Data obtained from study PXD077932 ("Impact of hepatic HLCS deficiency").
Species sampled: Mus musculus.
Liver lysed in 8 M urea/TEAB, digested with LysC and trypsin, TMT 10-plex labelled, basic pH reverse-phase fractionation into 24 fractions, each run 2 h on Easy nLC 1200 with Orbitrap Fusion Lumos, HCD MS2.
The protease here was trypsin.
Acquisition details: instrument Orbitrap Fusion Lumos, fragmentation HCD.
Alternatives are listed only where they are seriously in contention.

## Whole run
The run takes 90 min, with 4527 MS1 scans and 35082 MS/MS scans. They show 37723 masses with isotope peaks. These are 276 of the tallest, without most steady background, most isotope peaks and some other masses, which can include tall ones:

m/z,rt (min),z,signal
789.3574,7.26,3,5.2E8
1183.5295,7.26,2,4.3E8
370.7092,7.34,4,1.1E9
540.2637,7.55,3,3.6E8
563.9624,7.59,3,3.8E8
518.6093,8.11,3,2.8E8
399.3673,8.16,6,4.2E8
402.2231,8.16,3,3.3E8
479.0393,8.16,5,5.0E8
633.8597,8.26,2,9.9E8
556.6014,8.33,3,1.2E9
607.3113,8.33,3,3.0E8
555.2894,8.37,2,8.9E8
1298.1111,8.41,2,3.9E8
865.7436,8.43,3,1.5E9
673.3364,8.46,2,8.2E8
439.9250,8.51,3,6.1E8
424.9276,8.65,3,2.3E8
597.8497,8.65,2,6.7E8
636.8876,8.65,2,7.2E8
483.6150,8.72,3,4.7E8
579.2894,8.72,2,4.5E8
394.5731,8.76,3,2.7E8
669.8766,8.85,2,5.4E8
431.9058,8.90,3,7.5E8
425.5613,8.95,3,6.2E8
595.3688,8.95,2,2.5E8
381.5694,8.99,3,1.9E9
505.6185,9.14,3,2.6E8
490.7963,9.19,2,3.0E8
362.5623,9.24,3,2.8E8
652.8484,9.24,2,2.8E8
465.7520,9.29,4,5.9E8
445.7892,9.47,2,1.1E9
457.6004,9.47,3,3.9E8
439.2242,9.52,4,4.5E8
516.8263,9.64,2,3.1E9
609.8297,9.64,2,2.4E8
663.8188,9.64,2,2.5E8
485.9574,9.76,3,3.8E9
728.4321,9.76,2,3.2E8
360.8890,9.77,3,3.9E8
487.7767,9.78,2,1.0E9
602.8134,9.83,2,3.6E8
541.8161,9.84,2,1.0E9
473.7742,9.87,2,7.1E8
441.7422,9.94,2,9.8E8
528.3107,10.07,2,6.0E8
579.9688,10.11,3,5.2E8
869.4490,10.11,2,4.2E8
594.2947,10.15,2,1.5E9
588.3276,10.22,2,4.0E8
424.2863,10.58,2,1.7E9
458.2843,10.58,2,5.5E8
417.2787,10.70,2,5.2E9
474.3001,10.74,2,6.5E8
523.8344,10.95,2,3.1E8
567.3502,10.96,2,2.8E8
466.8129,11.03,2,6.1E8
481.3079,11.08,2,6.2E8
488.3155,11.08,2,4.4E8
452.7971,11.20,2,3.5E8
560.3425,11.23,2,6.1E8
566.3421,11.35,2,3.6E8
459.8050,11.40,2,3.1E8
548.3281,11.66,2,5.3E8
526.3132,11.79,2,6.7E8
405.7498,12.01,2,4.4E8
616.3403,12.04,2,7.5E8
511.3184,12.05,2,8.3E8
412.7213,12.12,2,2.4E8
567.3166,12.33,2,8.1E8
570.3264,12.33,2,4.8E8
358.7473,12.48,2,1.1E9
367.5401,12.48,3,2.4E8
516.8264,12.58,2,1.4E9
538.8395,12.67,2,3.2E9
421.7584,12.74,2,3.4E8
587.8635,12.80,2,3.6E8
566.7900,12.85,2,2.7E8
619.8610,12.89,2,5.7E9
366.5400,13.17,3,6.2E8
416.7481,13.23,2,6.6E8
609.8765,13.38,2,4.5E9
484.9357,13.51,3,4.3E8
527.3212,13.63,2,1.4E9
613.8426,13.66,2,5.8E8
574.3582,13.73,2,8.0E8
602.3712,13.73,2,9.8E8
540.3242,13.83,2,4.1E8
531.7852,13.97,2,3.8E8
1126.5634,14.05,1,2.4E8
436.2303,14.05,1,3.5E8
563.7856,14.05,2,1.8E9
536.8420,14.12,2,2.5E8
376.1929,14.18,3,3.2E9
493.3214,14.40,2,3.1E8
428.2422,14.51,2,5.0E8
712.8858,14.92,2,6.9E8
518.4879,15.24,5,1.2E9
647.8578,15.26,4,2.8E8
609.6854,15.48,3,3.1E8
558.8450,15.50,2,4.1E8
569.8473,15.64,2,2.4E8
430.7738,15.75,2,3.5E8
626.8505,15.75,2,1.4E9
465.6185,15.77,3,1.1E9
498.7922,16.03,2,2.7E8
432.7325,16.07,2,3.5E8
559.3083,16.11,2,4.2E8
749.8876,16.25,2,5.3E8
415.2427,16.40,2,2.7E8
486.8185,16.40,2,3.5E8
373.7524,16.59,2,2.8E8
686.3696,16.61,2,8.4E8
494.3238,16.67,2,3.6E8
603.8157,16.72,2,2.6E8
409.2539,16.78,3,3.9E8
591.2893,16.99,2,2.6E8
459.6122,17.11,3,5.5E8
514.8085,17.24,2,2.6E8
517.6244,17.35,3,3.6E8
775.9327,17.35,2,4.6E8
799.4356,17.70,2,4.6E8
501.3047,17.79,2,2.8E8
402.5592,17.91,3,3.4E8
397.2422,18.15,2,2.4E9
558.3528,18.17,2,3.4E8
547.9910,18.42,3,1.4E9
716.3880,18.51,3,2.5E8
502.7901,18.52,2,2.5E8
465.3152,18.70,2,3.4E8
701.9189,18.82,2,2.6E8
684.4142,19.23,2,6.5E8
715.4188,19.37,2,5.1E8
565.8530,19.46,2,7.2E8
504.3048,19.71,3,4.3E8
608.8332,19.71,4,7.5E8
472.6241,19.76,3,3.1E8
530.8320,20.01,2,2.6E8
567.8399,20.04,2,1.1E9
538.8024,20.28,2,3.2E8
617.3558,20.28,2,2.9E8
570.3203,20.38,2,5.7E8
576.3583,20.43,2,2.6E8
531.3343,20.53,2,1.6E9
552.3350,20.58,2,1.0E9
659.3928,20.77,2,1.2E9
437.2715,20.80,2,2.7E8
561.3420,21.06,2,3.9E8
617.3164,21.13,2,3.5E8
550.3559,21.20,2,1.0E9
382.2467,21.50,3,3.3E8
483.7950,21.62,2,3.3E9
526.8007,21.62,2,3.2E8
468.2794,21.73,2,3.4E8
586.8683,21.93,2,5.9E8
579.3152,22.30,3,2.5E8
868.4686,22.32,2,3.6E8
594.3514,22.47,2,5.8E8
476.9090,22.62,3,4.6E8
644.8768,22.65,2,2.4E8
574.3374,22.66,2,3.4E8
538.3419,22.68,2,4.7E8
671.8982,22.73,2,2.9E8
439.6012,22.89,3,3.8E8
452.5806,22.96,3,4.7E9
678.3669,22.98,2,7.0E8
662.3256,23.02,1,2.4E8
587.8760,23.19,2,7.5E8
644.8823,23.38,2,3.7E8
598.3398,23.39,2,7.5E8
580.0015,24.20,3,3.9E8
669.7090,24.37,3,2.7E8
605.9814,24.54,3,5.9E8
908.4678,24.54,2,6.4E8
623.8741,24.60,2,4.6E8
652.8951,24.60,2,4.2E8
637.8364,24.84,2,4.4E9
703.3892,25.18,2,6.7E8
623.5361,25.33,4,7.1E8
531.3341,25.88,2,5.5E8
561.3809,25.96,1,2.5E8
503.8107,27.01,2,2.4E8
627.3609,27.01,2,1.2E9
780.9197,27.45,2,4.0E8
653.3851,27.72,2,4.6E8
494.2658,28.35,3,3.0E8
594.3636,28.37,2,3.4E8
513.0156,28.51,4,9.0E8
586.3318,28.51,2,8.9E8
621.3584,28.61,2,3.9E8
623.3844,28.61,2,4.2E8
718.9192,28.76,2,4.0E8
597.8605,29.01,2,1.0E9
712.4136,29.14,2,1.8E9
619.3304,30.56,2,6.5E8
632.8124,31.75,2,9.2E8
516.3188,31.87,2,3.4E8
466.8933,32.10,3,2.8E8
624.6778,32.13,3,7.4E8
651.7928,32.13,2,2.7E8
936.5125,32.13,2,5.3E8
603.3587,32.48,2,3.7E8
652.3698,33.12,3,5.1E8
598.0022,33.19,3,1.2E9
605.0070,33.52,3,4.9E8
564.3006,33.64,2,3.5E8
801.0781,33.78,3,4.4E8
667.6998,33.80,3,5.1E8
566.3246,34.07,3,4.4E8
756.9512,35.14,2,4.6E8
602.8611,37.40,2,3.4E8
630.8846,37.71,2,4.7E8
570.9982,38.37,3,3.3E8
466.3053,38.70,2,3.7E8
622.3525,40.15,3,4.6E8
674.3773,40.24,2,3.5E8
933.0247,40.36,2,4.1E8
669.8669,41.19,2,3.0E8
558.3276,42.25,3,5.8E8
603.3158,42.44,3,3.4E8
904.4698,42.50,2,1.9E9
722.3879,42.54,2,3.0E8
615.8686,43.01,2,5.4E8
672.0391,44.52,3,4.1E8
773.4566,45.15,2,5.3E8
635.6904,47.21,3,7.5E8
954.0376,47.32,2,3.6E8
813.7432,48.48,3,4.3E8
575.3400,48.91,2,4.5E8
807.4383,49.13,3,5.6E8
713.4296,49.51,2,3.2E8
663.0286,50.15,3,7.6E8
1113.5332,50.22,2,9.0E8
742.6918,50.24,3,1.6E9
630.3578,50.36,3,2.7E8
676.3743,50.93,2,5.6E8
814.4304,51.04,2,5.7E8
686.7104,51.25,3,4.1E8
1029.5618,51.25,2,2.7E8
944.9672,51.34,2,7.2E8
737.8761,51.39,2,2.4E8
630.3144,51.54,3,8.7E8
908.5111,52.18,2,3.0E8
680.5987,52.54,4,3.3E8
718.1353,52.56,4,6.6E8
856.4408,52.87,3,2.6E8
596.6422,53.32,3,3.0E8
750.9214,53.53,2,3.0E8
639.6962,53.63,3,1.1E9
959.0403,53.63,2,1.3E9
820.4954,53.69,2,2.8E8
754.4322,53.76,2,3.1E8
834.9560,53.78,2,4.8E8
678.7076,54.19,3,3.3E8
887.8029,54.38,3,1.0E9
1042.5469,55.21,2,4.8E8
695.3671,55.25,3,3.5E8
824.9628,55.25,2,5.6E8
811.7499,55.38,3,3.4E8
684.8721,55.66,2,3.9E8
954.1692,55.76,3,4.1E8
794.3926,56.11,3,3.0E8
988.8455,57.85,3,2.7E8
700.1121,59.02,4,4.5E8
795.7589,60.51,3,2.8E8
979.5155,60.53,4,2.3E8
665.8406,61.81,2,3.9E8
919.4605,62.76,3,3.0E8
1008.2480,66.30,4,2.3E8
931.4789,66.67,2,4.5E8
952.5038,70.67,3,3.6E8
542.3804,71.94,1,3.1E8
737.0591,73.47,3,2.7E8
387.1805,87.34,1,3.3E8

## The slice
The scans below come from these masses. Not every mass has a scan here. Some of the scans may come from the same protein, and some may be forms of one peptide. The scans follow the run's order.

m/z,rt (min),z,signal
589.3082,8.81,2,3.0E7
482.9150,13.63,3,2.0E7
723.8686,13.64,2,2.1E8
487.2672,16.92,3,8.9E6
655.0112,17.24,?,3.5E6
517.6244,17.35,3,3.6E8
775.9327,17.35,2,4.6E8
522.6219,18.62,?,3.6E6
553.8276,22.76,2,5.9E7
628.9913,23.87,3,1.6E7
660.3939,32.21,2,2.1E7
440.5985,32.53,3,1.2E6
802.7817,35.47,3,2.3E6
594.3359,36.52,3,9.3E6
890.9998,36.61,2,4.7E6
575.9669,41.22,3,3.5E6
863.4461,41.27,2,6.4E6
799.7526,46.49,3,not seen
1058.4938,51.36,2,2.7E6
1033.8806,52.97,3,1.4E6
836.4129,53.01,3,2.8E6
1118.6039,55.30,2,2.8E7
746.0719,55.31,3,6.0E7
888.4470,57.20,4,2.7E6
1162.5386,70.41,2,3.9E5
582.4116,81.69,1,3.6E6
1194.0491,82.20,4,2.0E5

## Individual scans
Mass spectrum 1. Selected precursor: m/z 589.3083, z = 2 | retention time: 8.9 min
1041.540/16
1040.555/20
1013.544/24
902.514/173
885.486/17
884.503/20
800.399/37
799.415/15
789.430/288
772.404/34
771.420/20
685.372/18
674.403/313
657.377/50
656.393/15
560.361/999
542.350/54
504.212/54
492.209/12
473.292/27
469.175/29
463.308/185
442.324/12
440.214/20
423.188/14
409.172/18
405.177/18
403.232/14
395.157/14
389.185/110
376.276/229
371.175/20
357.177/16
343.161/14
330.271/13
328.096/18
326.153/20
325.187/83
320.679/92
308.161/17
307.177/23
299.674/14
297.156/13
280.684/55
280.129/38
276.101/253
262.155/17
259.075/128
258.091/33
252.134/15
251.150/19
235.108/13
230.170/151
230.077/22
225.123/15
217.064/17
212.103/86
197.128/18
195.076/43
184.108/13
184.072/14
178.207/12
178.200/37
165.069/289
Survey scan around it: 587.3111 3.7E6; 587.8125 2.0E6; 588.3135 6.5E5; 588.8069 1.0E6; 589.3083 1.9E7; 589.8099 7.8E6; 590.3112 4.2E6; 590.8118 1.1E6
Possible identities:
#1 M(+15.99)QLDNPSK(+229.16) - 99%
From: Acetyl-CoA carboxylase 1 (Acaca, Q5SWU9)
Fragment ions:
mz,ion
376.276,y1
463.308,y2
560.361,y3
674.403,y4
789.430,y5
902.514,y6
276.101,b2
389.185,b3
504.212,b4
542.350,y3-H2O
656.393,y4-H2O
657.377,y4-NH3
771.420,y5-H2O
772.404,y5-NH3
884.503,y6-H2O
885.486,y6-NH3
1013.544,y7-NH3
212.103,b2-CH4SO
258.091,b2-H2O
259.075,b2-NH3
325.187,b3-CH4SO
371.175,b3-H2O
440.214,b4-CH4SO
230.077,int. DN
343.161,int. LDN
357.177,int. QLD
230.170,cleaved tag

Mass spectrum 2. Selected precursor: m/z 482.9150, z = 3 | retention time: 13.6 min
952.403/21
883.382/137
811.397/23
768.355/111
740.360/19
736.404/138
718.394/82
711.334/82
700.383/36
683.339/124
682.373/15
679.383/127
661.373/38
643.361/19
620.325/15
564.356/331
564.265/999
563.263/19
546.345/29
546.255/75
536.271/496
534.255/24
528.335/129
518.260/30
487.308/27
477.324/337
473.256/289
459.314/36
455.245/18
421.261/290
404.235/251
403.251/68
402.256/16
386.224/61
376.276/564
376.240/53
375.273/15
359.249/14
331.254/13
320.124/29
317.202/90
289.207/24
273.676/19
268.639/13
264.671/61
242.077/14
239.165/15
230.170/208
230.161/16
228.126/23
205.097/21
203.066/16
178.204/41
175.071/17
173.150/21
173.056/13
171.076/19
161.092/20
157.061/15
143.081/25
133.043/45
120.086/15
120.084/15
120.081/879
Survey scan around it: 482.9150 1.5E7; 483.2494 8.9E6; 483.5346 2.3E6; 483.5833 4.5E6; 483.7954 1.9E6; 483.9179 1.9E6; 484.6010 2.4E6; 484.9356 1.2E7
Possible identities:
#1 (+229.16)-SSC(+57.02)FGDSTK(+229.16) - 99%
From: Methanethiol oxidase (Selenbp1, P17563) (or a close relative)
Fragment ions:
mz,ion
376.276,y1
477.324,y2
239.165,y2^2+
564.356,y3
679.383,y4
736.404,y5
317.202,b1
404.235,b2
564.265,b3
711.334,b4
768.355,b5
883.382,b6
359.249,y1-NH3
459.314,y2-H2O
230.161,y2-H2O^2+
546.345,y3-H2O
273.676,y3-H2O^2+
661.373,y4-H2O
718.394,y5-H2O
386.224,b2-H2O
546.255,b3-H2O
952.403,b7-H2O
289.207,a1
376.240,a2
536.271,a3
683.339,a4
740.360,a5
173.056,int. GD
175.071,int. DS-CO
203.066,int. DS
205.097,int. FG
320.124,int. FGD
120.081,F immonium
133.043,C(cam) immonium
230.170,cleaved tag

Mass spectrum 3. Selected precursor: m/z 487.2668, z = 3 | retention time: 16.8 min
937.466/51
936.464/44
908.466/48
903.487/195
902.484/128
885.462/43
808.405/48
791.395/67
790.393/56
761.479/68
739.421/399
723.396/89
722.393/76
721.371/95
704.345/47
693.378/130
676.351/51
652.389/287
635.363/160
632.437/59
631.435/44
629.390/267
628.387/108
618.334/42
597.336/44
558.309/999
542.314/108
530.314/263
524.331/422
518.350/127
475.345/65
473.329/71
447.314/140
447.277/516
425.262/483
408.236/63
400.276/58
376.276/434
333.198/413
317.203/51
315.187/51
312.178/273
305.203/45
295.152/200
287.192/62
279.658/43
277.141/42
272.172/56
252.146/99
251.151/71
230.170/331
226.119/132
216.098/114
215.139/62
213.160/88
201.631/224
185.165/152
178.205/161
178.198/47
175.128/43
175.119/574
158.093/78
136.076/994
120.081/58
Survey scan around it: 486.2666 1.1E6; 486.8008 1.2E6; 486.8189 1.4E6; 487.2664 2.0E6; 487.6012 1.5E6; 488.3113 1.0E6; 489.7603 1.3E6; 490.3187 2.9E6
Possible identities:
#1 (+229.16)-SP(+15.99)QYSQVIHR - 35%
From: Methanethiol oxidase (Selenbp1, P17563) (or a close relative), if the peptide is right
Fragment ions:
mz,ion
175.119,y1
312.178,y2
425.262,y3
524.331,y4
652.389,y5
739.421,y6
902.484,y7
317.203,b1
558.309,b3
721.371,b4
808.405,b5
936.464,b6
158.093,y1-NH3
295.152,y2-NH3
408.236,y3-NH3
635.363,y5-NH3
722.393,y6-NH3
885.462,y7-NH3
704.345,b4-NH3
790.393,b5-H2O
530.314,a3
693.378,a4
908.466,a6
185.165,int. VI-CO
213.160,int. VI
216.098,int. SQ
251.151,int. IH
136.076,Y immonium
230.170,cleaved tag
937.466,b6 isotope

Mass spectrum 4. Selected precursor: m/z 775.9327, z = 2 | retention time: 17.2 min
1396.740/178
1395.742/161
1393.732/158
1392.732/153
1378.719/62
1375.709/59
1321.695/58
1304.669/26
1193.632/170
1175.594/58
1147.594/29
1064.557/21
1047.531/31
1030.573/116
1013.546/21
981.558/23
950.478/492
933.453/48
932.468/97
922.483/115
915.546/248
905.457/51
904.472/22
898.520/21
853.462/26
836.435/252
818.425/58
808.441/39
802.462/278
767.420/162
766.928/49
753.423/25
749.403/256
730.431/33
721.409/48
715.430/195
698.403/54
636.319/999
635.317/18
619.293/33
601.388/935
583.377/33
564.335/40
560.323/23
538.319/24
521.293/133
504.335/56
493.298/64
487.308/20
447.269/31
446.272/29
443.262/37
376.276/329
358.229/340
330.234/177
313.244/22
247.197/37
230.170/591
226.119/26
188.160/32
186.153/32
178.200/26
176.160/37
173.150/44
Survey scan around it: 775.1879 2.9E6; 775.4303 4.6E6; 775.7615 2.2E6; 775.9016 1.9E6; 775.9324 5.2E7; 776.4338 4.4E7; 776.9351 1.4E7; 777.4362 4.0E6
Possible identities:
#1 (+229.16)-QYDISNPQK(+229.16) - 99%
From: Methanethiol oxidase (Selenbp1, P17563) (or a close relative)
Fragment ions:
mz,ion
376.276,y1
504.335,y2
601.388,y3
715.430,y4
802.462,y5
915.546,y6
1030.573,y7
1193.632,y8
358.229,b1
521.293,b2
636.319,b3
749.403,b4
836.435,b5
950.478,b6
1047.531,b7
1175.594,b8
487.308,y2-NH3
583.377,y3-H2O
698.403,y4-NH3
898.520,y6-NH3
1013.546,y7-NH3
619.293,b3-NH3
818.425,b5-H2O
932.468,b6-H2O
933.453,b6-NH3
330.234,a1
493.298,a2
721.409,a4
808.441,a5
922.483,a6
1147.594,a8
766.928,p-H2O^2+
767.420,p-NH3^2+
226.119,int. PQ
230.170,cleaved tag

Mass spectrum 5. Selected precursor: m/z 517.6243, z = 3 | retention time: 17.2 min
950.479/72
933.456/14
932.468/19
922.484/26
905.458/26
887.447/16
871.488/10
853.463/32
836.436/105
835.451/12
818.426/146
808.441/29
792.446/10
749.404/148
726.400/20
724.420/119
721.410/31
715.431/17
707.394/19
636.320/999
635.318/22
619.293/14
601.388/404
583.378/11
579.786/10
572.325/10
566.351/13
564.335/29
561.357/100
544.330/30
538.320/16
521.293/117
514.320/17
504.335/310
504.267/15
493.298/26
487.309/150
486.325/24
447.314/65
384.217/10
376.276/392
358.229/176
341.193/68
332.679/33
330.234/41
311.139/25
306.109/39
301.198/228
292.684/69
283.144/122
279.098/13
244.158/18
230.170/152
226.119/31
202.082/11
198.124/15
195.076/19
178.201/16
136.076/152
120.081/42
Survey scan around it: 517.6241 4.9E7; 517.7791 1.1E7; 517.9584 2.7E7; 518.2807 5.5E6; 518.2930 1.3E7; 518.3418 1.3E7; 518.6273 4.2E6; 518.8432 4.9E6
The same neutral mass as scan 4, in a different charge state and at about the same time. Recurring here: scan 4's b3, b4, b5, b6, y1, y2, y3 and y4.
Possible identities:
#1 (+229.16)-QYDISNPQK(+229.16) - 99%
From: Methanethiol oxidase (Selenbp1, P17563) (or a close relative)
Fragment ions:
mz,ion
376.276,y1
504.335,y2
601.388,y3
301.198,y3^2+
715.431,y4
358.229,b1
521.293,b2
636.320,b3
749.404,b4
836.436,b5
950.479,b6
486.325,y2-H2O
487.309,y2-NH3
244.158,y2-NH3^2+
583.378,y3-H2O
292.684,y3-NH3^2+
504.267,b2-NH3
619.293,b3-NH3
818.426,b5-H2O
932.468,b6-H2O
933.456,b6-NH3
330.234,a1
493.298,a2
721.410,a4
808.441,a5
922.484,a6
198.124,int. PQ-CO
202.082,int. SN
226.119,int. PQ
279.098,int. YD
136.076,Y immonium
230.170,cleaved tag

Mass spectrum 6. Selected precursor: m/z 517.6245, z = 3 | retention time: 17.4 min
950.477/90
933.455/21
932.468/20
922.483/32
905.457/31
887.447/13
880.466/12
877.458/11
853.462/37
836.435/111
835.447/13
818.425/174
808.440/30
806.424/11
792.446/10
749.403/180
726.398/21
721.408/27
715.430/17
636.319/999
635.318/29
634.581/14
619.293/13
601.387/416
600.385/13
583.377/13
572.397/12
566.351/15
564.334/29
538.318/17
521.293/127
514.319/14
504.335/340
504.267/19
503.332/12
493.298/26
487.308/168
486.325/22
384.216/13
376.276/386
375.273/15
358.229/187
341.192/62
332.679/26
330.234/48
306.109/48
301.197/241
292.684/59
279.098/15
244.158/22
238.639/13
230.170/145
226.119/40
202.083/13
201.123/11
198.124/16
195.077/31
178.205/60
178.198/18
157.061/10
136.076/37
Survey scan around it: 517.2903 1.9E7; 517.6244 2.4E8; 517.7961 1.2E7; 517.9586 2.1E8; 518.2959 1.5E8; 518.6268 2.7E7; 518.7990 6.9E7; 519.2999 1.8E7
The same precursor as scan 5 and at about the same time. Shared peaks include that scan's b4, b5, b6, y1, y2, y3, y3^2+ and y4.
Possible identities:
#1 (+229.16)-QYDISNPQK(+229.16) - 99%
From: Methanethiol oxidase (Selenbp1, P17563) (or a close relative)
Fragment ions:
mz,ion
376.276,y1
504.335,y2
601.387,y3
301.197,y3^2+
715.430,y4
358.229,b1
521.293,b2
636.319,b3
749.403,b4
836.435,b5
950.477,b6
486.325,y2-H2O
487.308,y2-NH3
244.158,y2-NH3^2+
583.377,y3-H2O
292.684,y3-NH3^2+
504.267,b2-NH3
619.293,b3-NH3
818.425,b5-H2O
932.468,b6-H2O
933.455,b6-NH3
330.234,a1
493.298,a2
721.408,a4
808.440,a5
922.483,a6
198.124,int. PQ-CO
201.123,int. IS
202.083,int. SN
226.119,int. PQ
279.098,int. YD
136.076,Y immonium
230.170,cleaved tag

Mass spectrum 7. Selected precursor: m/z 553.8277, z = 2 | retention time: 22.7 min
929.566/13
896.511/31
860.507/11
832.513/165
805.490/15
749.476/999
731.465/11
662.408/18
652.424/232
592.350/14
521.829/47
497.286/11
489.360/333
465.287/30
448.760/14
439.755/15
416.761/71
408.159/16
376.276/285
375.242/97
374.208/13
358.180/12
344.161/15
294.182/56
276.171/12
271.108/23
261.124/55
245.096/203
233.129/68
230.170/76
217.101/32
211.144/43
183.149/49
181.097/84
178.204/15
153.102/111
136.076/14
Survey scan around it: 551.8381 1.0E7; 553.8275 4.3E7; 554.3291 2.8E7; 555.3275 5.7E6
Possible identities:
#1 LPM(+15.99)PYLK(+229.16) - 99%
From: Methanethiol oxidase (Selenbp1, P17563) (or a close relative)
Fragment ions:
mz,ion
376.276,y1
489.360,y2
652.424,y3
749.476,y4
375.242,y4^2+
896.511,y5
448.760,y5^2+
497.286,y6^2+
211.144,b2
358.180,b3
731.465,y4-H2O
832.513,y5-CH4SO
416.761,y5-CH4SO^2+
929.566,y6-CH4SO
465.287,y6-CH4SO^2+
294.182,b3-CH4SO
183.149,a2
521.829,p-CH4SO^2+
217.101,int. PM(+15.99)-CO
233.129,int. PY-CO
245.096,int. PM(+15.99)
261.124,int. PY
374.208,int. PYL
408.159,int. M(+15.99)PY
136.076,Y immonium
230.170,cleaved tag

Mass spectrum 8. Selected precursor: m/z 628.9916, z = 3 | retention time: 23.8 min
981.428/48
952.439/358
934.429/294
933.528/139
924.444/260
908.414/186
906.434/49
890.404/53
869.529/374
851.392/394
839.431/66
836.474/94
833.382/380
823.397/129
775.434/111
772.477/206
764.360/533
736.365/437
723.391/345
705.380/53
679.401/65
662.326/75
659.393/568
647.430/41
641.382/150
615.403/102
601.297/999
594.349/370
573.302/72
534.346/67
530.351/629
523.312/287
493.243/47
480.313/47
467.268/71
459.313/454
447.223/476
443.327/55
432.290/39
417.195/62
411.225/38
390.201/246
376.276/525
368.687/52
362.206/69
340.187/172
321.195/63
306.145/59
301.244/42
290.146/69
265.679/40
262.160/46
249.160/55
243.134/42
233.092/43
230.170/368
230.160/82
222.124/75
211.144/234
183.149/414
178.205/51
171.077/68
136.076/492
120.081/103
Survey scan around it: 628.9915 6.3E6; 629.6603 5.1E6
Possible identities:
#1 (+229.16)-C(+57.02)GPGYSTPLEAM(+15.99)K(+229.16) - 99%
From: Methanethiol oxidase (Selenbp1, P17563)
Fragment ions:
mz,ion
376.276,y1
523.312,y2
262.160,y2^2+
594.349,y3
723.391,y4
836.474,y5
933.528,y6
467.268,y6^2+
390.201,b1
447.223,b2
601.297,b4
764.360,b5
851.392,b6
952.439,b7
459.313,y2-CH4SO
230.160,y2-CH4SO^2+
530.351,y3-CH4SO
659.393,y4-CH4SO
705.380,y4-H2O
772.477,y5-CH4SO
869.529,y6-CH4SO
833.382,b6-H2O
934.429,b7-H2O
573.302,a4
736.365,a5
823.397,a6
924.444,a7
183.149,int. PL-CO
211.144,int. PL
243.134,int. LE
340.187,int. PLE
411.225,int. PLEA
136.076,Y immonium
230.170,cleaved tag

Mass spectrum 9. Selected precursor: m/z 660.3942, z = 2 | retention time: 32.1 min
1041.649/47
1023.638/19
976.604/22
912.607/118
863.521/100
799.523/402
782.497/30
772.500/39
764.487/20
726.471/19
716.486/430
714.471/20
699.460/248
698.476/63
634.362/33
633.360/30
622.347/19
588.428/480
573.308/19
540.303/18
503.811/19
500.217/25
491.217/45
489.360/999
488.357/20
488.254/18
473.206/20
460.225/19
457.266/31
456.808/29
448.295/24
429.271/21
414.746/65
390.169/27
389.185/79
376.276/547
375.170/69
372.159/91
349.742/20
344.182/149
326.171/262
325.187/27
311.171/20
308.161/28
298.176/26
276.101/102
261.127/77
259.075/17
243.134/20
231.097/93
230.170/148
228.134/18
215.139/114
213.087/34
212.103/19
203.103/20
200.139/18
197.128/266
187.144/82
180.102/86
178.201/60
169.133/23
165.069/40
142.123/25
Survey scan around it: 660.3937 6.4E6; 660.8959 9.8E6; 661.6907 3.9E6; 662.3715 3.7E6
Possible identities:
#1 ITELM(+15.99)QVLK(+229.16) - 99%
From: ATP-binding cassette sub-family D member 3 (Abcd3, P55096)
Fragment ions:
mz,ion
376.276,y1
489.360,y2
588.428,y3
716.486,y4
863.521,y5
976.604,y6
215.139,b2
344.182,b3
457.266,b4
698.476,y4-H2O
699.460,y4-NH3
799.523,y5-CH4SO
912.607,y6-CH4SO
1041.649,y7-CH4SO
197.128,b2-H2O
326.171,b3-H2O
540.303,b5-CH4SO
187.144,a2
429.271,a4
200.139,int. QV-CO
203.103,int. TE-CO
213.087,int. TE-H2O
228.134,int. QV
231.097,int. TE
243.134,int. EL
261.127,int. LM(+15.99)
276.101,int. M(+15.99)Q
372.159,int. ELM(+15.99)-H2O
375.170,int. M(+15.99)QV
389.185,int. LM(+15.99)Q
390.169,int. ELM(+15.99)
488.254,int. LM(+15.99)QV
491.217,int. TELM(+15.99)
230.170,cleaved tag

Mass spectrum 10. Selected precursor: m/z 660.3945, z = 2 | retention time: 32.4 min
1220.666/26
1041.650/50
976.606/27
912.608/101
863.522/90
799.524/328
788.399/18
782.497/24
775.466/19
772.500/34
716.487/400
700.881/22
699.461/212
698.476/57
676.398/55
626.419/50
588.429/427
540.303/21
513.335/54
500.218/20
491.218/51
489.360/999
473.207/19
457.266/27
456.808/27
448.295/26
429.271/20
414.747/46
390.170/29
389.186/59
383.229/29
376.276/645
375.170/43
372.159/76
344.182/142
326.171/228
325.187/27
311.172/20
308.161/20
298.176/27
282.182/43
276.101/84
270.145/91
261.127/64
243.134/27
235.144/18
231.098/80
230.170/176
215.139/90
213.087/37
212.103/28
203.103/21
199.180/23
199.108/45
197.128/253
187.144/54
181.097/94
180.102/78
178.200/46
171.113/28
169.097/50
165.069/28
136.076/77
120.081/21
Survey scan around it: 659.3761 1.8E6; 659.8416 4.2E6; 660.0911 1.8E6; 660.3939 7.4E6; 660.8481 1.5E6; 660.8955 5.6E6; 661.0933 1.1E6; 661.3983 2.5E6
The same precursor as scan 9 and at about the same time. The peaks in common include scan 9's b3, b4, y1, y2, y3, y4, y5 and y6.
Possible identities:
#1 ITELM(+15.99)QVLK(+229.16) - 99%
From: ATP-binding cassette sub-family D member 3 (Abcd3, P55096)
Fragment ions:
mz,ion
376.276,y1
489.360,y2
588.429,y3
716.487,y4
863.522,y5
976.606,y6
215.139,b2
344.182,b3
457.266,b4
698.476,y4-H2O
699.461,y4-NH3
799.524,y5-CH4SO
912.608,y6-CH4SO
1041.650,y7-CH4SO
197.128,b2-H2O
326.171,b3-H2O
540.303,b5-CH4SO
187.144,a2
429.271,a4
203.103,int. TE-CO
213.087,int. TE-H2O
231.098,int. TE
243.134,int. EL
261.127,int. LM(+15.99)
276.101,int. M(+15.99)Q
372.159,int. ELM(+15.99)-H2O
375.170,int. M(+15.99)QV
389.186,int. LM(+15.99)Q
390.170,int. ELM(+15.99)
491.218,int. TELM(+15.99)
230.170,cleaved tag

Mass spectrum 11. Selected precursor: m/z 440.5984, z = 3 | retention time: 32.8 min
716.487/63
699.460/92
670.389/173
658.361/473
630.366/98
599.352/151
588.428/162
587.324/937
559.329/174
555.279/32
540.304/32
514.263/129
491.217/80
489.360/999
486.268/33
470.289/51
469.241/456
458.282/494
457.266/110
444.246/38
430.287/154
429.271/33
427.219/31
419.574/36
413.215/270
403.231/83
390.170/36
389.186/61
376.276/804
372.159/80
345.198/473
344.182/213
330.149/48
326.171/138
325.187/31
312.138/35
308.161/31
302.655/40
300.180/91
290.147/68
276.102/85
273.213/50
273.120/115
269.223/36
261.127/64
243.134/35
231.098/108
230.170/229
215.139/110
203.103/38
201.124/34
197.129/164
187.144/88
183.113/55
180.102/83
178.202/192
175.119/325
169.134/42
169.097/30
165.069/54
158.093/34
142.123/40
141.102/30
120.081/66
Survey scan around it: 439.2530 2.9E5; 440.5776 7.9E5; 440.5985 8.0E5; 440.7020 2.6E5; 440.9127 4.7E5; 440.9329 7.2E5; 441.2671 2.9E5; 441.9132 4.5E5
The same neutral mass as scan 9, at another charge. The peaks in common include that scan's b2, b3, b4, y1, y2, y3 and y4.
Possible identities:
#1 ITELM(+15.99)QVLK(+229.16) - 99%
From: ATP-binding cassette sub-family D member 3 (Abcd3, P55096)
Fragment ions:
mz,ion
376.276,y1
489.360,y2
588.428,y3
716.487,y4
215.139,b2
344.182,b3
457.266,b4
699.460,y4-NH3
197.129,b2-H2O
326.171,b3-H2O
540.304,b5-CH4SO
187.144,a2
429.271,a4
372.159,int. ELM(+15.99)-H2O
389.186,int. LM(+15.99)Q
390.170,int. ELM(+15.99)
491.217,int. TELM(+15.99)
230.170,cleaved tag

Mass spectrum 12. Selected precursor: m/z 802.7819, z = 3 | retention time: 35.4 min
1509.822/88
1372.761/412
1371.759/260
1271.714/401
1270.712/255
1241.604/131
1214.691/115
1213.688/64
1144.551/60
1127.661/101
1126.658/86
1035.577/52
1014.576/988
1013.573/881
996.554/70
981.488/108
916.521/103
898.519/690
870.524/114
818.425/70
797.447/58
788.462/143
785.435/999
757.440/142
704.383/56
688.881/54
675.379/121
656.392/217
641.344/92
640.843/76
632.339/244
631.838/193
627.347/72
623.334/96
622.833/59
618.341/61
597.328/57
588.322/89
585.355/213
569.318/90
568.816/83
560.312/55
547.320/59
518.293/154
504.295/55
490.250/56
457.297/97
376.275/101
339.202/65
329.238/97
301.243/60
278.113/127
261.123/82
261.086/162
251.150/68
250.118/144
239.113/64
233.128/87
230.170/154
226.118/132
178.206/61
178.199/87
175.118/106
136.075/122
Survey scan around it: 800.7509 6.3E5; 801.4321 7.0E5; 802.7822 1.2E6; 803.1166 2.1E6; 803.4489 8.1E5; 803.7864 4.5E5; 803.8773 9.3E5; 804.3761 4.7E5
Possible identities:
#1 (+229.16)-VQQAELHTGSLPQIQSTALR - 99%
From: Acetyl-CoA carboxylase 1 (Acaca, Q5SWU9)
Fragment ions:
mz,ion
175.118,y1
547.320,y5
675.379,y6
788.462,y7
916.521,y8
1013.573,y9
1126.658,y10
1213.688,y11
1270.712,y12
1371.759,y13
329.238,b1
457.297,b2
585.355,b3
656.392,b4
785.435,b5
898.519,b6
1035.577,b7
518.293,b7^2+
568.816,b8^2+
597.328,b9^2+
640.843,b10^2+
996.554,y9-NH3
627.347,y12-NH3^2+
588.322,b9-H2O^2+
631.838,b10-H2O^2+
301.243,a1
757.440,a5
870.524,a6
226.118,int. PQ
239.113,int. HT
251.150,int. LH
339.202,int. LPQ
230.170,cleaved tag
569.318,b8^2+ isotope
632.339,b10-H2O^2+ isotope
641.344,b10^2+ isotope
1014.576,y9 isotope
1127.661,y10 isotope
1372.761,y13 isotope

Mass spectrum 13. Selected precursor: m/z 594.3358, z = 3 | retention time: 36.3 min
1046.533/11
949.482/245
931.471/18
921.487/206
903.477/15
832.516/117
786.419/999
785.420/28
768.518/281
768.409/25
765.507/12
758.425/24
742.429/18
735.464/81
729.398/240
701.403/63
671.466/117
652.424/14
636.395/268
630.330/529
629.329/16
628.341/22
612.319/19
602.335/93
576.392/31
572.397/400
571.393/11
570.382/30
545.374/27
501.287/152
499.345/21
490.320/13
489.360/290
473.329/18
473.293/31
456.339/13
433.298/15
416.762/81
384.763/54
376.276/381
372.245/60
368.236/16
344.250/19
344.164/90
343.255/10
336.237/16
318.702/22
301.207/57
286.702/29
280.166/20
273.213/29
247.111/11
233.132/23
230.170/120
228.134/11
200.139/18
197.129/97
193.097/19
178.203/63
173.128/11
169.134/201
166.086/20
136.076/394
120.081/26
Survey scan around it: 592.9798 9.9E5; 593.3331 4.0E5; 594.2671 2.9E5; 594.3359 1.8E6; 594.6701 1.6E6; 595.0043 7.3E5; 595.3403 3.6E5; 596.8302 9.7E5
Possible identities:
#1 (+229.16)-AAEEVGYPVM(+15.99)IK(+229.16) - 99%
From: Acetyl-CoA carboxylase 1 (Acaca, Q5SWU9)
Fragment ions:
mz,ion
376.276,y1
489.360,y2
636.395,y3
318.702,y3^2+
735.464,y4
368.236,y4^2+
832.516,y5
416.762,y5^2+
301.207,b1
372.245,b2
501.287,b3
630.330,b4
729.398,b5
786.419,b6
949.482,b7
1046.533,b8
572.397,y3-CH4SO
286.702,y3-CH4SO^2+
671.466,y4-CH4SO
336.237,y4-CH4SO^2+
768.518,y5-CH4SO
384.763,y5-CH4SO^2+
612.319,b4-H2O
768.409,b6-H2O
931.471,b7-H2O
273.213,a1
344.250,a2
473.293,a3
602.335,a4
701.403,a5
758.425,a6
921.487,a7
169.134,int. PV-CO
197.129,int. PV
247.111,int. VM(+15.99)
344.164,int. PVM(+15.99)
136.076,Y immonium
230.170,cleaved tag

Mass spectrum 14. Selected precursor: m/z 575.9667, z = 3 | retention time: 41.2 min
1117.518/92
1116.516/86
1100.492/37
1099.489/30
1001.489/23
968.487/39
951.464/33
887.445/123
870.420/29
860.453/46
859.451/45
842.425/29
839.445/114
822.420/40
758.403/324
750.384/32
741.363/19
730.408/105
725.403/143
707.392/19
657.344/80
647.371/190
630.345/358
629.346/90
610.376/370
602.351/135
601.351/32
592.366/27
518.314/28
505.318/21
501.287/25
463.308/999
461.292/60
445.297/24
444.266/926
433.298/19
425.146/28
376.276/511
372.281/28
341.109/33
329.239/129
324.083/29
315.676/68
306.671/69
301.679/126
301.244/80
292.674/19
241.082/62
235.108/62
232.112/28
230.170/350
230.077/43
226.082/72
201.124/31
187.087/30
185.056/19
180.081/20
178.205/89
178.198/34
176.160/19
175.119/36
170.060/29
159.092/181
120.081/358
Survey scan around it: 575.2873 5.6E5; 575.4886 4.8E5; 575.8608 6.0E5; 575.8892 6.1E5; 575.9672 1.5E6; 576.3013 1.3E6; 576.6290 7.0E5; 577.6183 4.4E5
Possible identities:
#1 (+229.16)-VDWQENDFSK(+229.16) - 99%
From: Acetyl-CoA carboxylase 1 (Acaca, Q5SWU9)
Fragment ions:
mz,ion
376.276,y1
463.308,y2
610.376,y3
725.403,y4
839.445,y5
968.487,y6
329.239,b1
444.266,b2
630.345,b3
758.403,b4
887.445,b5
1001.489,b6
1116.516,b7
445.297,y2-H2O
592.366,y3-H2O
707.392,y4-H2O
822.420,y5-NH3
951.464,y6-NH3
870.420,b5-NH3
1099.489,b7-NH3
301.244,a1
602.351,a3
730.408,a4
859.451,a5
230.077,int. ND
235.108,int. FS
120.081,F immonium
159.092,W immonium
230.170,cleaved tag
860.453,a5 isotope
1100.492,b7-NH3 isotope
1117.518,b7 isotope

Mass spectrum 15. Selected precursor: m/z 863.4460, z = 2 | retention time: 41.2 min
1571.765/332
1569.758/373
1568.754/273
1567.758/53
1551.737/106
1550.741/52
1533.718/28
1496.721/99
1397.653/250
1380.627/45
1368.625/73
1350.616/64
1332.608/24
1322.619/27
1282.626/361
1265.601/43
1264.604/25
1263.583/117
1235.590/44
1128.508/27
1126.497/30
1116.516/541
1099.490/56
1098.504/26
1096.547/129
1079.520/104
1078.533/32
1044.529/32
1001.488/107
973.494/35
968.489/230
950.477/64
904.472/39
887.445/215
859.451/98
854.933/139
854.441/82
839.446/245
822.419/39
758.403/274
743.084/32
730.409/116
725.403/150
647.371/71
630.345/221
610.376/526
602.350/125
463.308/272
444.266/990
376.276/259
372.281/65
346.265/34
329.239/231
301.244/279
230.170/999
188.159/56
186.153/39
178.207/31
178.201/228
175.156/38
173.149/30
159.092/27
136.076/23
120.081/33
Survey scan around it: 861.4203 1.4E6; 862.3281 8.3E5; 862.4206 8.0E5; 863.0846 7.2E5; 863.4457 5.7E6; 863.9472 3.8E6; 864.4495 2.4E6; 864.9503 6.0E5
The same neutral mass as scan 14, at another charge and at about the same time. Recurring here: scan 14's b6, b7, y1, y2, y3, y4, y5 and y6.
Possible identities:
#1 (+229.16)-VDWQENDFSK(+229.16) - 99%
From: Acetyl-CoA carboxylase 1 (Acaca, Q5SWU9)
Fragment ions:
mz,ion
376.276,y1
463.308,y2
610.376,y3
725.403,y4
839.446,y5
968.489,y6
1096.547,y7
1282.626,y8
1397.653,y9
329.239,b1
444.266,b2
630.345,b3
758.403,b4
887.445,b5
1001.488,b6
1116.516,b7
1263.583,b8
1350.616,b9
822.419,y5-NH3
950.477,y6-H2O
1078.533,y7-H2O
1079.520,y7-NH3
1265.601,y8-NH3
1380.627,y9-NH3
1098.504,b7-H2O
1099.490,b7-NH3
1332.608,b9-H2O
301.244,a1
602.350,a3
730.409,a4
859.451,a5
973.494,a6
1235.590,a8
1322.619,a9
854.441,p-H2O^2+
854.933,p-NH3^2+
120.081,F immonium
159.092,W immonium
230.170,cleaved tag

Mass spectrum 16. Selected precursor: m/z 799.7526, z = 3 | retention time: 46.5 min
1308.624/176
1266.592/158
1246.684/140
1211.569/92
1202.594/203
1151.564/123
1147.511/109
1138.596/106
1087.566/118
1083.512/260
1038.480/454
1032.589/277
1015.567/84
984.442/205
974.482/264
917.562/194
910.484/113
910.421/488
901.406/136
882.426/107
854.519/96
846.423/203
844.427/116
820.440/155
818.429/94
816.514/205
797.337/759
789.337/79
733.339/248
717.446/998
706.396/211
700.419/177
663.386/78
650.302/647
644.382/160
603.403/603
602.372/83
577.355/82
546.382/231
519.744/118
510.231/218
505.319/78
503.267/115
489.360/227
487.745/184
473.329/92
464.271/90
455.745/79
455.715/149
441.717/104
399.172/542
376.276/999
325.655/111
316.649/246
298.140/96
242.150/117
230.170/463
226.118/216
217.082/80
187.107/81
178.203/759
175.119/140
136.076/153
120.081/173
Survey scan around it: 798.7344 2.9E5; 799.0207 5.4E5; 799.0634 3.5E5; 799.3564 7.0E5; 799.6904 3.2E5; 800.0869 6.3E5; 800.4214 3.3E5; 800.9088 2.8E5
Possible identities:
#1 (+229.16)-EGSM(+15.99)M(+15.99)LQIDVDTVNGGLK(+229.16) - 99%
From: Methanethiol oxidase (Selenbp1, P17563)
Fragment ions:
mz,ion
376.276,y1
489.360,y2
546.382,y3
603.403,y4
717.446,y5
816.514,y6
917.562,y7
1032.589,y8
1246.684,y10
503.267,b3
650.302,b4
797.337,b5
910.421,b6
1038.480,b7
1151.564,b8
1266.592,b9
700.419,y5-NH3
1015.567,y8-NH3
733.339,b5-CH4SO
846.423,b6-CH4SO
974.482,b7-CH4SO
1087.566,b8-CH4SO
1202.594,b9-CH4SO
882.426,a6
217.082,int. DT
242.150,int. LQ
230.170,cleaved tag
Another precursor seems to contribute: (+229.16)-SFLENMEVEC(+57.02)HYQC(+57.02)YR, 3+, precursor 798.69. Ions: y1 175.119, b2 464.271, b3 577.355, b4 706.396, y5 789.337, b5 820.440

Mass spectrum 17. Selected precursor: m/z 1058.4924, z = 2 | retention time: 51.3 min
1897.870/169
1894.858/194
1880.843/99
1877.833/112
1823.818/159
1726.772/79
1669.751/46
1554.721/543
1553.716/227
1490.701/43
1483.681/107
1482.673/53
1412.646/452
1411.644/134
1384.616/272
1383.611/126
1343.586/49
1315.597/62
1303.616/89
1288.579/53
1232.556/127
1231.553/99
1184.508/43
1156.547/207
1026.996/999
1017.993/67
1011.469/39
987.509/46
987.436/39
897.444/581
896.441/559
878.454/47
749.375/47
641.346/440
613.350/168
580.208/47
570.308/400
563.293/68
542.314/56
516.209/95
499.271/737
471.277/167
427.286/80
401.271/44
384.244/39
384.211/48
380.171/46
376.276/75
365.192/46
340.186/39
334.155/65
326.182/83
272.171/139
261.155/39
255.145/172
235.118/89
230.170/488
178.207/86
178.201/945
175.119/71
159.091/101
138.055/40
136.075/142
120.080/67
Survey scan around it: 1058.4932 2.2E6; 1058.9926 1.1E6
Possible identities:
#1 (+229.16)-PGDAAPM(+15.99)GYDFWYQPR - 98%
From: Methanethiol oxidase (Selenbp1, P17563)
Fragment ions:
mz,ion
175.119,y1
272.171,y2
563.293,y4
749.375,y5
896.441,y6
1011.469,y7
1231.553,y9
384.244,b2
499.271,b3
570.308,b4
641.346,b5
255.145,y2-NH3
1411.644,y11-CH4SO
1482.673,y12-CH4SO
1553.716,y13-CH4SO
878.454,b8-CH4SO
1156.547,b10-CH4SO
1303.616,b11-CH4SO
471.277,a3
542.314,a4
613.350,a5
580.208,int. PM(+15.99)GYD
120.080,F immonium
136.075,Y immonium
159.091,W immonium
230.170,cleaved tag
897.444,y6 isotope
1232.556,y9 isotope

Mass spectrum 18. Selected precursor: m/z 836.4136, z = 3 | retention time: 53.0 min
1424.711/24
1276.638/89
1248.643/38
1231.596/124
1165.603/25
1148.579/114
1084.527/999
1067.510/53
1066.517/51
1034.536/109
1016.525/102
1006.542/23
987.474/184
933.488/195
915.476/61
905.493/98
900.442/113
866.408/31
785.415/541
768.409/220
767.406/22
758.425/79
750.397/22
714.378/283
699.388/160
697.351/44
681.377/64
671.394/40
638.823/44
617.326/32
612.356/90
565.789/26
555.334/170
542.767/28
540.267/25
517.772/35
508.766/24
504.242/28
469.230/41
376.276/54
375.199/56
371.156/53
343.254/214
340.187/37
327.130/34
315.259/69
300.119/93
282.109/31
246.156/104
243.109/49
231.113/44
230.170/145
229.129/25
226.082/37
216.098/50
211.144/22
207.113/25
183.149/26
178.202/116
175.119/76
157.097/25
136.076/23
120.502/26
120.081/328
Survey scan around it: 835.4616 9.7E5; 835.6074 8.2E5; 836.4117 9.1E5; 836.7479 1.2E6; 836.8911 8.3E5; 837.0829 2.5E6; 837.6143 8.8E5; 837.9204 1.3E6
Possible identities:
#1 (+229.16)-LPDGSSFTNQFPSDAPLEEAR - 99%
From: UBX domain-containing protein 4 (Ubxn4, Q8VCH8)
Fragment ions:
mz,ion
175.119,y1
246.156,y2
375.199,y3
504.242,y4
617.326,y5
714.378,y6
785.415,y7
900.442,y8
987.474,y9
1084.527,y10
542.767,y10^2+
1231.596,y11
343.254,b1
555.334,b3
612.356,b4
699.388,b5
933.488,b7
1034.536,b8
1148.579,b9
1276.638,b10
229.129,y2-NH3
697.351,y6-NH3
767.406,y7-H2O
1066.517,y10-H2O
1067.510,y10-NH3
681.377,b5-H2O
768.409,b6-H2O
915.476,b7-H2O
1016.525,b8-H2O
315.259,a1
671.394,a5
905.493,a7
1006.542,a8
1248.643,a10
183.149,int. PL-CO
211.144,int. PL
216.098,int. TN
243.109,int. NQ
282.109,int. PSD-H2O
300.119,int. PSD
340.187,int. PLE
371.156,int. PSDA
469.230,int. PLEE
540.267,int. PLEEA
120.081,F immonium
230.170,cleaved tag

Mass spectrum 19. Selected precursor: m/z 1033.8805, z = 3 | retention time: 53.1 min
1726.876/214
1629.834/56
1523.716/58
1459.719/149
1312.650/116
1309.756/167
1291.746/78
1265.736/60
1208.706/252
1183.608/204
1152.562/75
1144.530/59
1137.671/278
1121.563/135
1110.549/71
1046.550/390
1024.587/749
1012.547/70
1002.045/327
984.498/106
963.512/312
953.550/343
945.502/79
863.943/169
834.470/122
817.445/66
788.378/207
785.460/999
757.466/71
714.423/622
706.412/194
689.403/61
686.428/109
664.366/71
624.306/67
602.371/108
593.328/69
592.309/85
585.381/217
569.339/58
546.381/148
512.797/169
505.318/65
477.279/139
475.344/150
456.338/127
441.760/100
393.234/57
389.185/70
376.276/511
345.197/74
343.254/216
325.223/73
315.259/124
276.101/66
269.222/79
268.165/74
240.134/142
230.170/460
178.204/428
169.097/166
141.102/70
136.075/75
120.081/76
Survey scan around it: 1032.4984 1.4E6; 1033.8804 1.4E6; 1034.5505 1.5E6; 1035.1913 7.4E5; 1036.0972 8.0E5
Possible identities:
#1 (+229.16)-IIEEAPAAIATPAVFEHM(+15.99)EQC(+57.02)AVK(+229.16) - 99%
From: Acetyl-CoA carboxylase 1 (Acaca, Q5SWU9)
Fragment ions:
mz,ion
376.276,y1
475.344,y2
546.381,y3
706.412,y4
834.470,y5
963.512,y6
1110.549,y7
624.306,y8^2+
1523.716,y10
343.254,b1
456.338,b2
585.381,b3
714.423,b4
785.460,b5
953.550,b7
1024.587,b8
1137.671,b9
1208.706,b10
1309.756,b11
345.197,y4-NH3^2+
817.445,y5-NH3
945.502,y6-H2O
1046.550,y7-CH4SO
1183.608,y8-CH4SO
592.309,y8-CH4SO^2+
1312.650,y9-CH4SO
1459.719,y10-CH4SO
1629.834,y12-CH4SO
1726.876,y13-CH4SO
1291.746,b11-H2O
315.259,a1
686.428,a4
757.466,a5
1012.547,p-CH4SO^3+
141.102,int. AP-CO
169.097,int. AP
240.134,int. APA
268.165,int. PAV
120.081,F immonium
230.170,cleaved tag

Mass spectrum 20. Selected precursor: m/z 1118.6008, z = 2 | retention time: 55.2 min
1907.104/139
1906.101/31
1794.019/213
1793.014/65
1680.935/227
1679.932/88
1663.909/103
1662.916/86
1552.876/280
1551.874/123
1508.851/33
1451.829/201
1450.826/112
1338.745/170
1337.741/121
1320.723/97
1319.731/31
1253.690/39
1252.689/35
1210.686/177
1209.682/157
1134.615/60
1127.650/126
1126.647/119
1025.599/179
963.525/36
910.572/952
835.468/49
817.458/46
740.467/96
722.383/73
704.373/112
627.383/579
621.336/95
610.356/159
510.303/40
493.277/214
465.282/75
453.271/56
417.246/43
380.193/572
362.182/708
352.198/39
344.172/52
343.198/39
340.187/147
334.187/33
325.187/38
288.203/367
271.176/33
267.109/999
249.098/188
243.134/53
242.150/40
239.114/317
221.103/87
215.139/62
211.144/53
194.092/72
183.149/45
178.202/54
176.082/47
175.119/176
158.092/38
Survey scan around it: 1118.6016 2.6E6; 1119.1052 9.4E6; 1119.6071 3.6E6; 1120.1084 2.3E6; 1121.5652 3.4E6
Possible identities:
#1 HEIIQTLQM(+15.99)TDGLIPLEIR - 99%
From: Methanethiol oxidase (Selenbp1, P17563) (or a close relative)
Fragment ions:
mz,ion
175.119,y1
288.203,y2
417.246,y3
627.383,y5
740.467,y6
910.572,y8
1025.599,y9
1126.647,y10
267.109,b2
380.193,b3
493.277,b4
621.336,b5
722.383,b6
835.468,b7
963.525,b8
158.092,y1-NH3
271.176,y2-NH3
610.356,y5-NH3
1209.682,y11-CH4SO
1337.741,y12-CH4SO
1450.826,y13-CH4SO
1551.874,y14-CH4SO
1679.932,y15-CH4SO
1793.014,y16-CH4SO
1906.101,y17-CH4SO
249.098,b2-H2O
362.182,b3-H2O
704.373,b6-H2O
817.458,b7-H2O
239.114,a2
352.198,a3
465.282,a4
183.149,int. IP-CO
211.144,int. IP
215.139,int. TL
242.150,int. IQ
243.134,int. EI
325.187,int. IQT-H2O
340.187,int. PLE
343.198,int. IQT
453.271,int. IPLE
1127.650,y10 isotope
1210.686,y11-CH4SO isotope
1338.745,y12-CH4SO isotope

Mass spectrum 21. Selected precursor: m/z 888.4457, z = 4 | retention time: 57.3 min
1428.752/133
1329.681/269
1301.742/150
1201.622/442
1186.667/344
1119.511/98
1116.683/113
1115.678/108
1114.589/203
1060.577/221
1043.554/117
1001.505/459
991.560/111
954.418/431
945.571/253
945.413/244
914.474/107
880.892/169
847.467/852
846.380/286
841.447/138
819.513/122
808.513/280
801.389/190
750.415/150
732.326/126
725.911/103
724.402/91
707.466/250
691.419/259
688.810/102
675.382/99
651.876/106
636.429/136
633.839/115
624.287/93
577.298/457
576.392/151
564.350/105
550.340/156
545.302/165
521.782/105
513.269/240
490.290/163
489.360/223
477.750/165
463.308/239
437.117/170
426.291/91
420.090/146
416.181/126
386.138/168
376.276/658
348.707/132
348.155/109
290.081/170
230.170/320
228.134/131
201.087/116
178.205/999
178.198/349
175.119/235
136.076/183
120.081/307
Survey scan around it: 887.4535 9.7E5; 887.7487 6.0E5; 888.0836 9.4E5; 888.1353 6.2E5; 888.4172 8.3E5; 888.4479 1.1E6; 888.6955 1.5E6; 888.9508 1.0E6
Possible identities:
#1 (+229.16)-DYC(+57.02)SNHLQESLDSEPPVFLVSNVDISK(+229.16) - 90%
From: T-cell-specific guanine nucleotide triphosphate-binding protein 1 (Tgtp1, Q62293)
Fragment ions:
mz,ion
376.276,y1
463.308,y2
576.392,y3
691.419,y4
991.560,y7
1119.511,b7
624.287,b8^2+
688.810,b9^2+
732.326,b10^2+
846.380,b12^2+
954.418,b14^2+
880.892,b13-H2O^2+
945.413,b14-H2O^2+
416.181,int. SNVD
120.081,F immonium
136.076,Y immonium
230.170,cleaved tag

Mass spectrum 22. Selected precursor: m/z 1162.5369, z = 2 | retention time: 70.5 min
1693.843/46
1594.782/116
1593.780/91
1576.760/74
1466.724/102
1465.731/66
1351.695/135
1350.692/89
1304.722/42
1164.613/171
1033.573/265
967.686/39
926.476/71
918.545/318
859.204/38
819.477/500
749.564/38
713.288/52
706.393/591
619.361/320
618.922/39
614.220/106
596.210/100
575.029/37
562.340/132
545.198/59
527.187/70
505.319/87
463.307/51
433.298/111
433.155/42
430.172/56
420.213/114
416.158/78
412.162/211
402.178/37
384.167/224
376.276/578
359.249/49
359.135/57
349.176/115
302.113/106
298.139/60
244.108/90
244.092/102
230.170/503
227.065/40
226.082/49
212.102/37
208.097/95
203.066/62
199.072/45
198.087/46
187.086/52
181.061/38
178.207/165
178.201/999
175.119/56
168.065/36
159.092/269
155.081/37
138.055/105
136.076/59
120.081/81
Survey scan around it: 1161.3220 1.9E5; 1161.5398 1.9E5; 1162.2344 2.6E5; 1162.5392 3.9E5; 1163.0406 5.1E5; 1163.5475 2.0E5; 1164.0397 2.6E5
Possible identities:
#1 EGGWDSVQDWMDVLSGGEK(+229.16) - 99%
From: ATP-binding cassette sub-family D member 3 (Abcd3, P55096)
Fragment ions:
mz,ion
376.276,y1
505.319,y2
562.340,y3
619.361,y4
706.393,y5
819.477,y6
918.545,y7
1033.573,y8
1164.613,y9
1350.692,y10
1465.731,y11
1593.780,y12
244.092,b3
430.172,b4
545.198,b5
359.249,y1-NH3
1576.760,y12-NH3
226.082,b3-H2O
412.162,b4-H2O
527.187,b5-H2O
614.220,b6-H2O
713.288,b7-H2O
402.178,a4
203.066,int. DS
244.108,int. GW
302.113,int. WD
359.135,int. GWD
416.158,int. GGWD
433.155,int. DWM
159.092,W immonium
230.170,cleaved tag
1351.695,y10 isotope
1466.724,y11 isotope
1594.782,y12 isotope

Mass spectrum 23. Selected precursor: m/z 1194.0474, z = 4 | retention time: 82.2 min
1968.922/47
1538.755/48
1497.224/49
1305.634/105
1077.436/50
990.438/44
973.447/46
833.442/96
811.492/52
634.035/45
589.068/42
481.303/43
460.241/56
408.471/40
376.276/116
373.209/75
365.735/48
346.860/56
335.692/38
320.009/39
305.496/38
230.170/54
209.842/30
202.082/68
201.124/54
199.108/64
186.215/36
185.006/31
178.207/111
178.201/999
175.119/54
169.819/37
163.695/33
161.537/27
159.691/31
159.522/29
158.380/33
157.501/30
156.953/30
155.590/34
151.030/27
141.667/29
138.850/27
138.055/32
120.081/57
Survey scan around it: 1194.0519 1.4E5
Possible identities: unassigned

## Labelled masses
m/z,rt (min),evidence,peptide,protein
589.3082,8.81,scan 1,M(+15.99)QLDNPSK(+229.16),Acaca
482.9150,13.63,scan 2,(+229.16)-SSC(+57.02)FGDSTK(+229.16),Selenbp1 (or a close relative)
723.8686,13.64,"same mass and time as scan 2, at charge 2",(+229.16)-SSC(+57.02)FGDSTK(+229.16),Selenbp1 (or a close relative)
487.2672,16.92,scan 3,(+229.16)-SP(+15.99)QYSQVIHR (only a guess),"Selenbp1 (or a close relative), if the peptide is right"
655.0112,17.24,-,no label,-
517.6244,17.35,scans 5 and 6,(+229.16)-QYDISNPQK(+229.16),Selenbp1 (or a close relative)
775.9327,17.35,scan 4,(+229.16)-QYDISNPQK(+229.16),Selenbp1 (or a close relative)
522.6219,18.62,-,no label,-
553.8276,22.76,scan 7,LPM(+15.99)PYLK(+229.16),Selenbp1 (or a close relative)
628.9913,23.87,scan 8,(+229.16)-C(+57.02)GPGYSTPLEAM(+15.99)K(+229.16),Selenbp1
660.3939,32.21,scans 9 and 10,ITELM(+15.99)QVLK(+229.16),Abcd3
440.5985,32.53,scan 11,ITELM(+15.99)QVLK(+229.16),Abcd3
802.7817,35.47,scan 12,(+229.16)-VQQAELHTGSLPQIQSTALR,Acaca
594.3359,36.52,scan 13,(+229.16)-AAEEVGYPVM(+15.99)IK(+229.16),Acaca
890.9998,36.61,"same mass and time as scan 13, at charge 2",(+229.16)-AAEEVGYPVM(+15.99)IK(+229.16),Acaca
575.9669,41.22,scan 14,(+229.16)-VDWQENDFSK(+229.16),Acaca
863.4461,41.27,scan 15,(+229.16)-VDWQENDFSK(+229.16),Acaca
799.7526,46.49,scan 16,(+229.16)-EGSM(+15.99)M(+15.99)LQIDVDTVNGGLK(+229.16),Selenbp1
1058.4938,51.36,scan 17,(+229.16)-PGDAAPM(+15.99)GYDFWYQPR,Selenbp1
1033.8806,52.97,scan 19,(+229.16)-IIEEAPAAIATPAVFEHM(+15.99)EQC(+57.02)AVK(+229.16),Acaca
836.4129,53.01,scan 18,(+229.16)-LPDGSSFTNQFPSDAPLEEAR,Ubxn4
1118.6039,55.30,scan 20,HEIIQTLQM(+15.99)TDGLIPLEIR,Selenbp1 (or a close relative)
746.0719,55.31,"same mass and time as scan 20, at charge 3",HEIIQTLQM(+15.99)TDGLIPLEIR,Selenbp1 (or a close relative)
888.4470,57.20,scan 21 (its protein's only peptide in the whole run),(+229.16)-DYC(+57.02)SNHLQESLDSEPPVFLVSNVDISK(+229.16),Tgtp1 (rests on one peptide)
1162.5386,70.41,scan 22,EGGWDSVQDWMDVLSGGEK(+229.16),Abcd3
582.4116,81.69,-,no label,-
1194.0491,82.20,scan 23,no label,-

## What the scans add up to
- Scans 1, 12, 13, 14, 15 and 19: 5 peptides of Acetyl-CoA carboxylase 1 (Acaca, Q5SWU9). These scans cover residues 266-275, 299-310, 386-409 and 817-844 of its 2345 residues.
- Scans 2, 4, 5, 6, 7, 8, 16, 17 and 20: 7 peptides of Methanethiol oxidase (Selenbp1, P17563). These scans cover residues 8-20, 63-69, 81-89, 180-195, 236-254, 334-342 and 420-437 of its 472 residues. 4 of the peptides could also come from a close relative. Scan 3 may belong here too.
- Scans 9, 10, 11 and 22: 2 peptides of ATP-binding cassette sub-family D member 3 (Abcd3, P55096). These scans cover residues 391-399 and 558-576 of its 659 residues.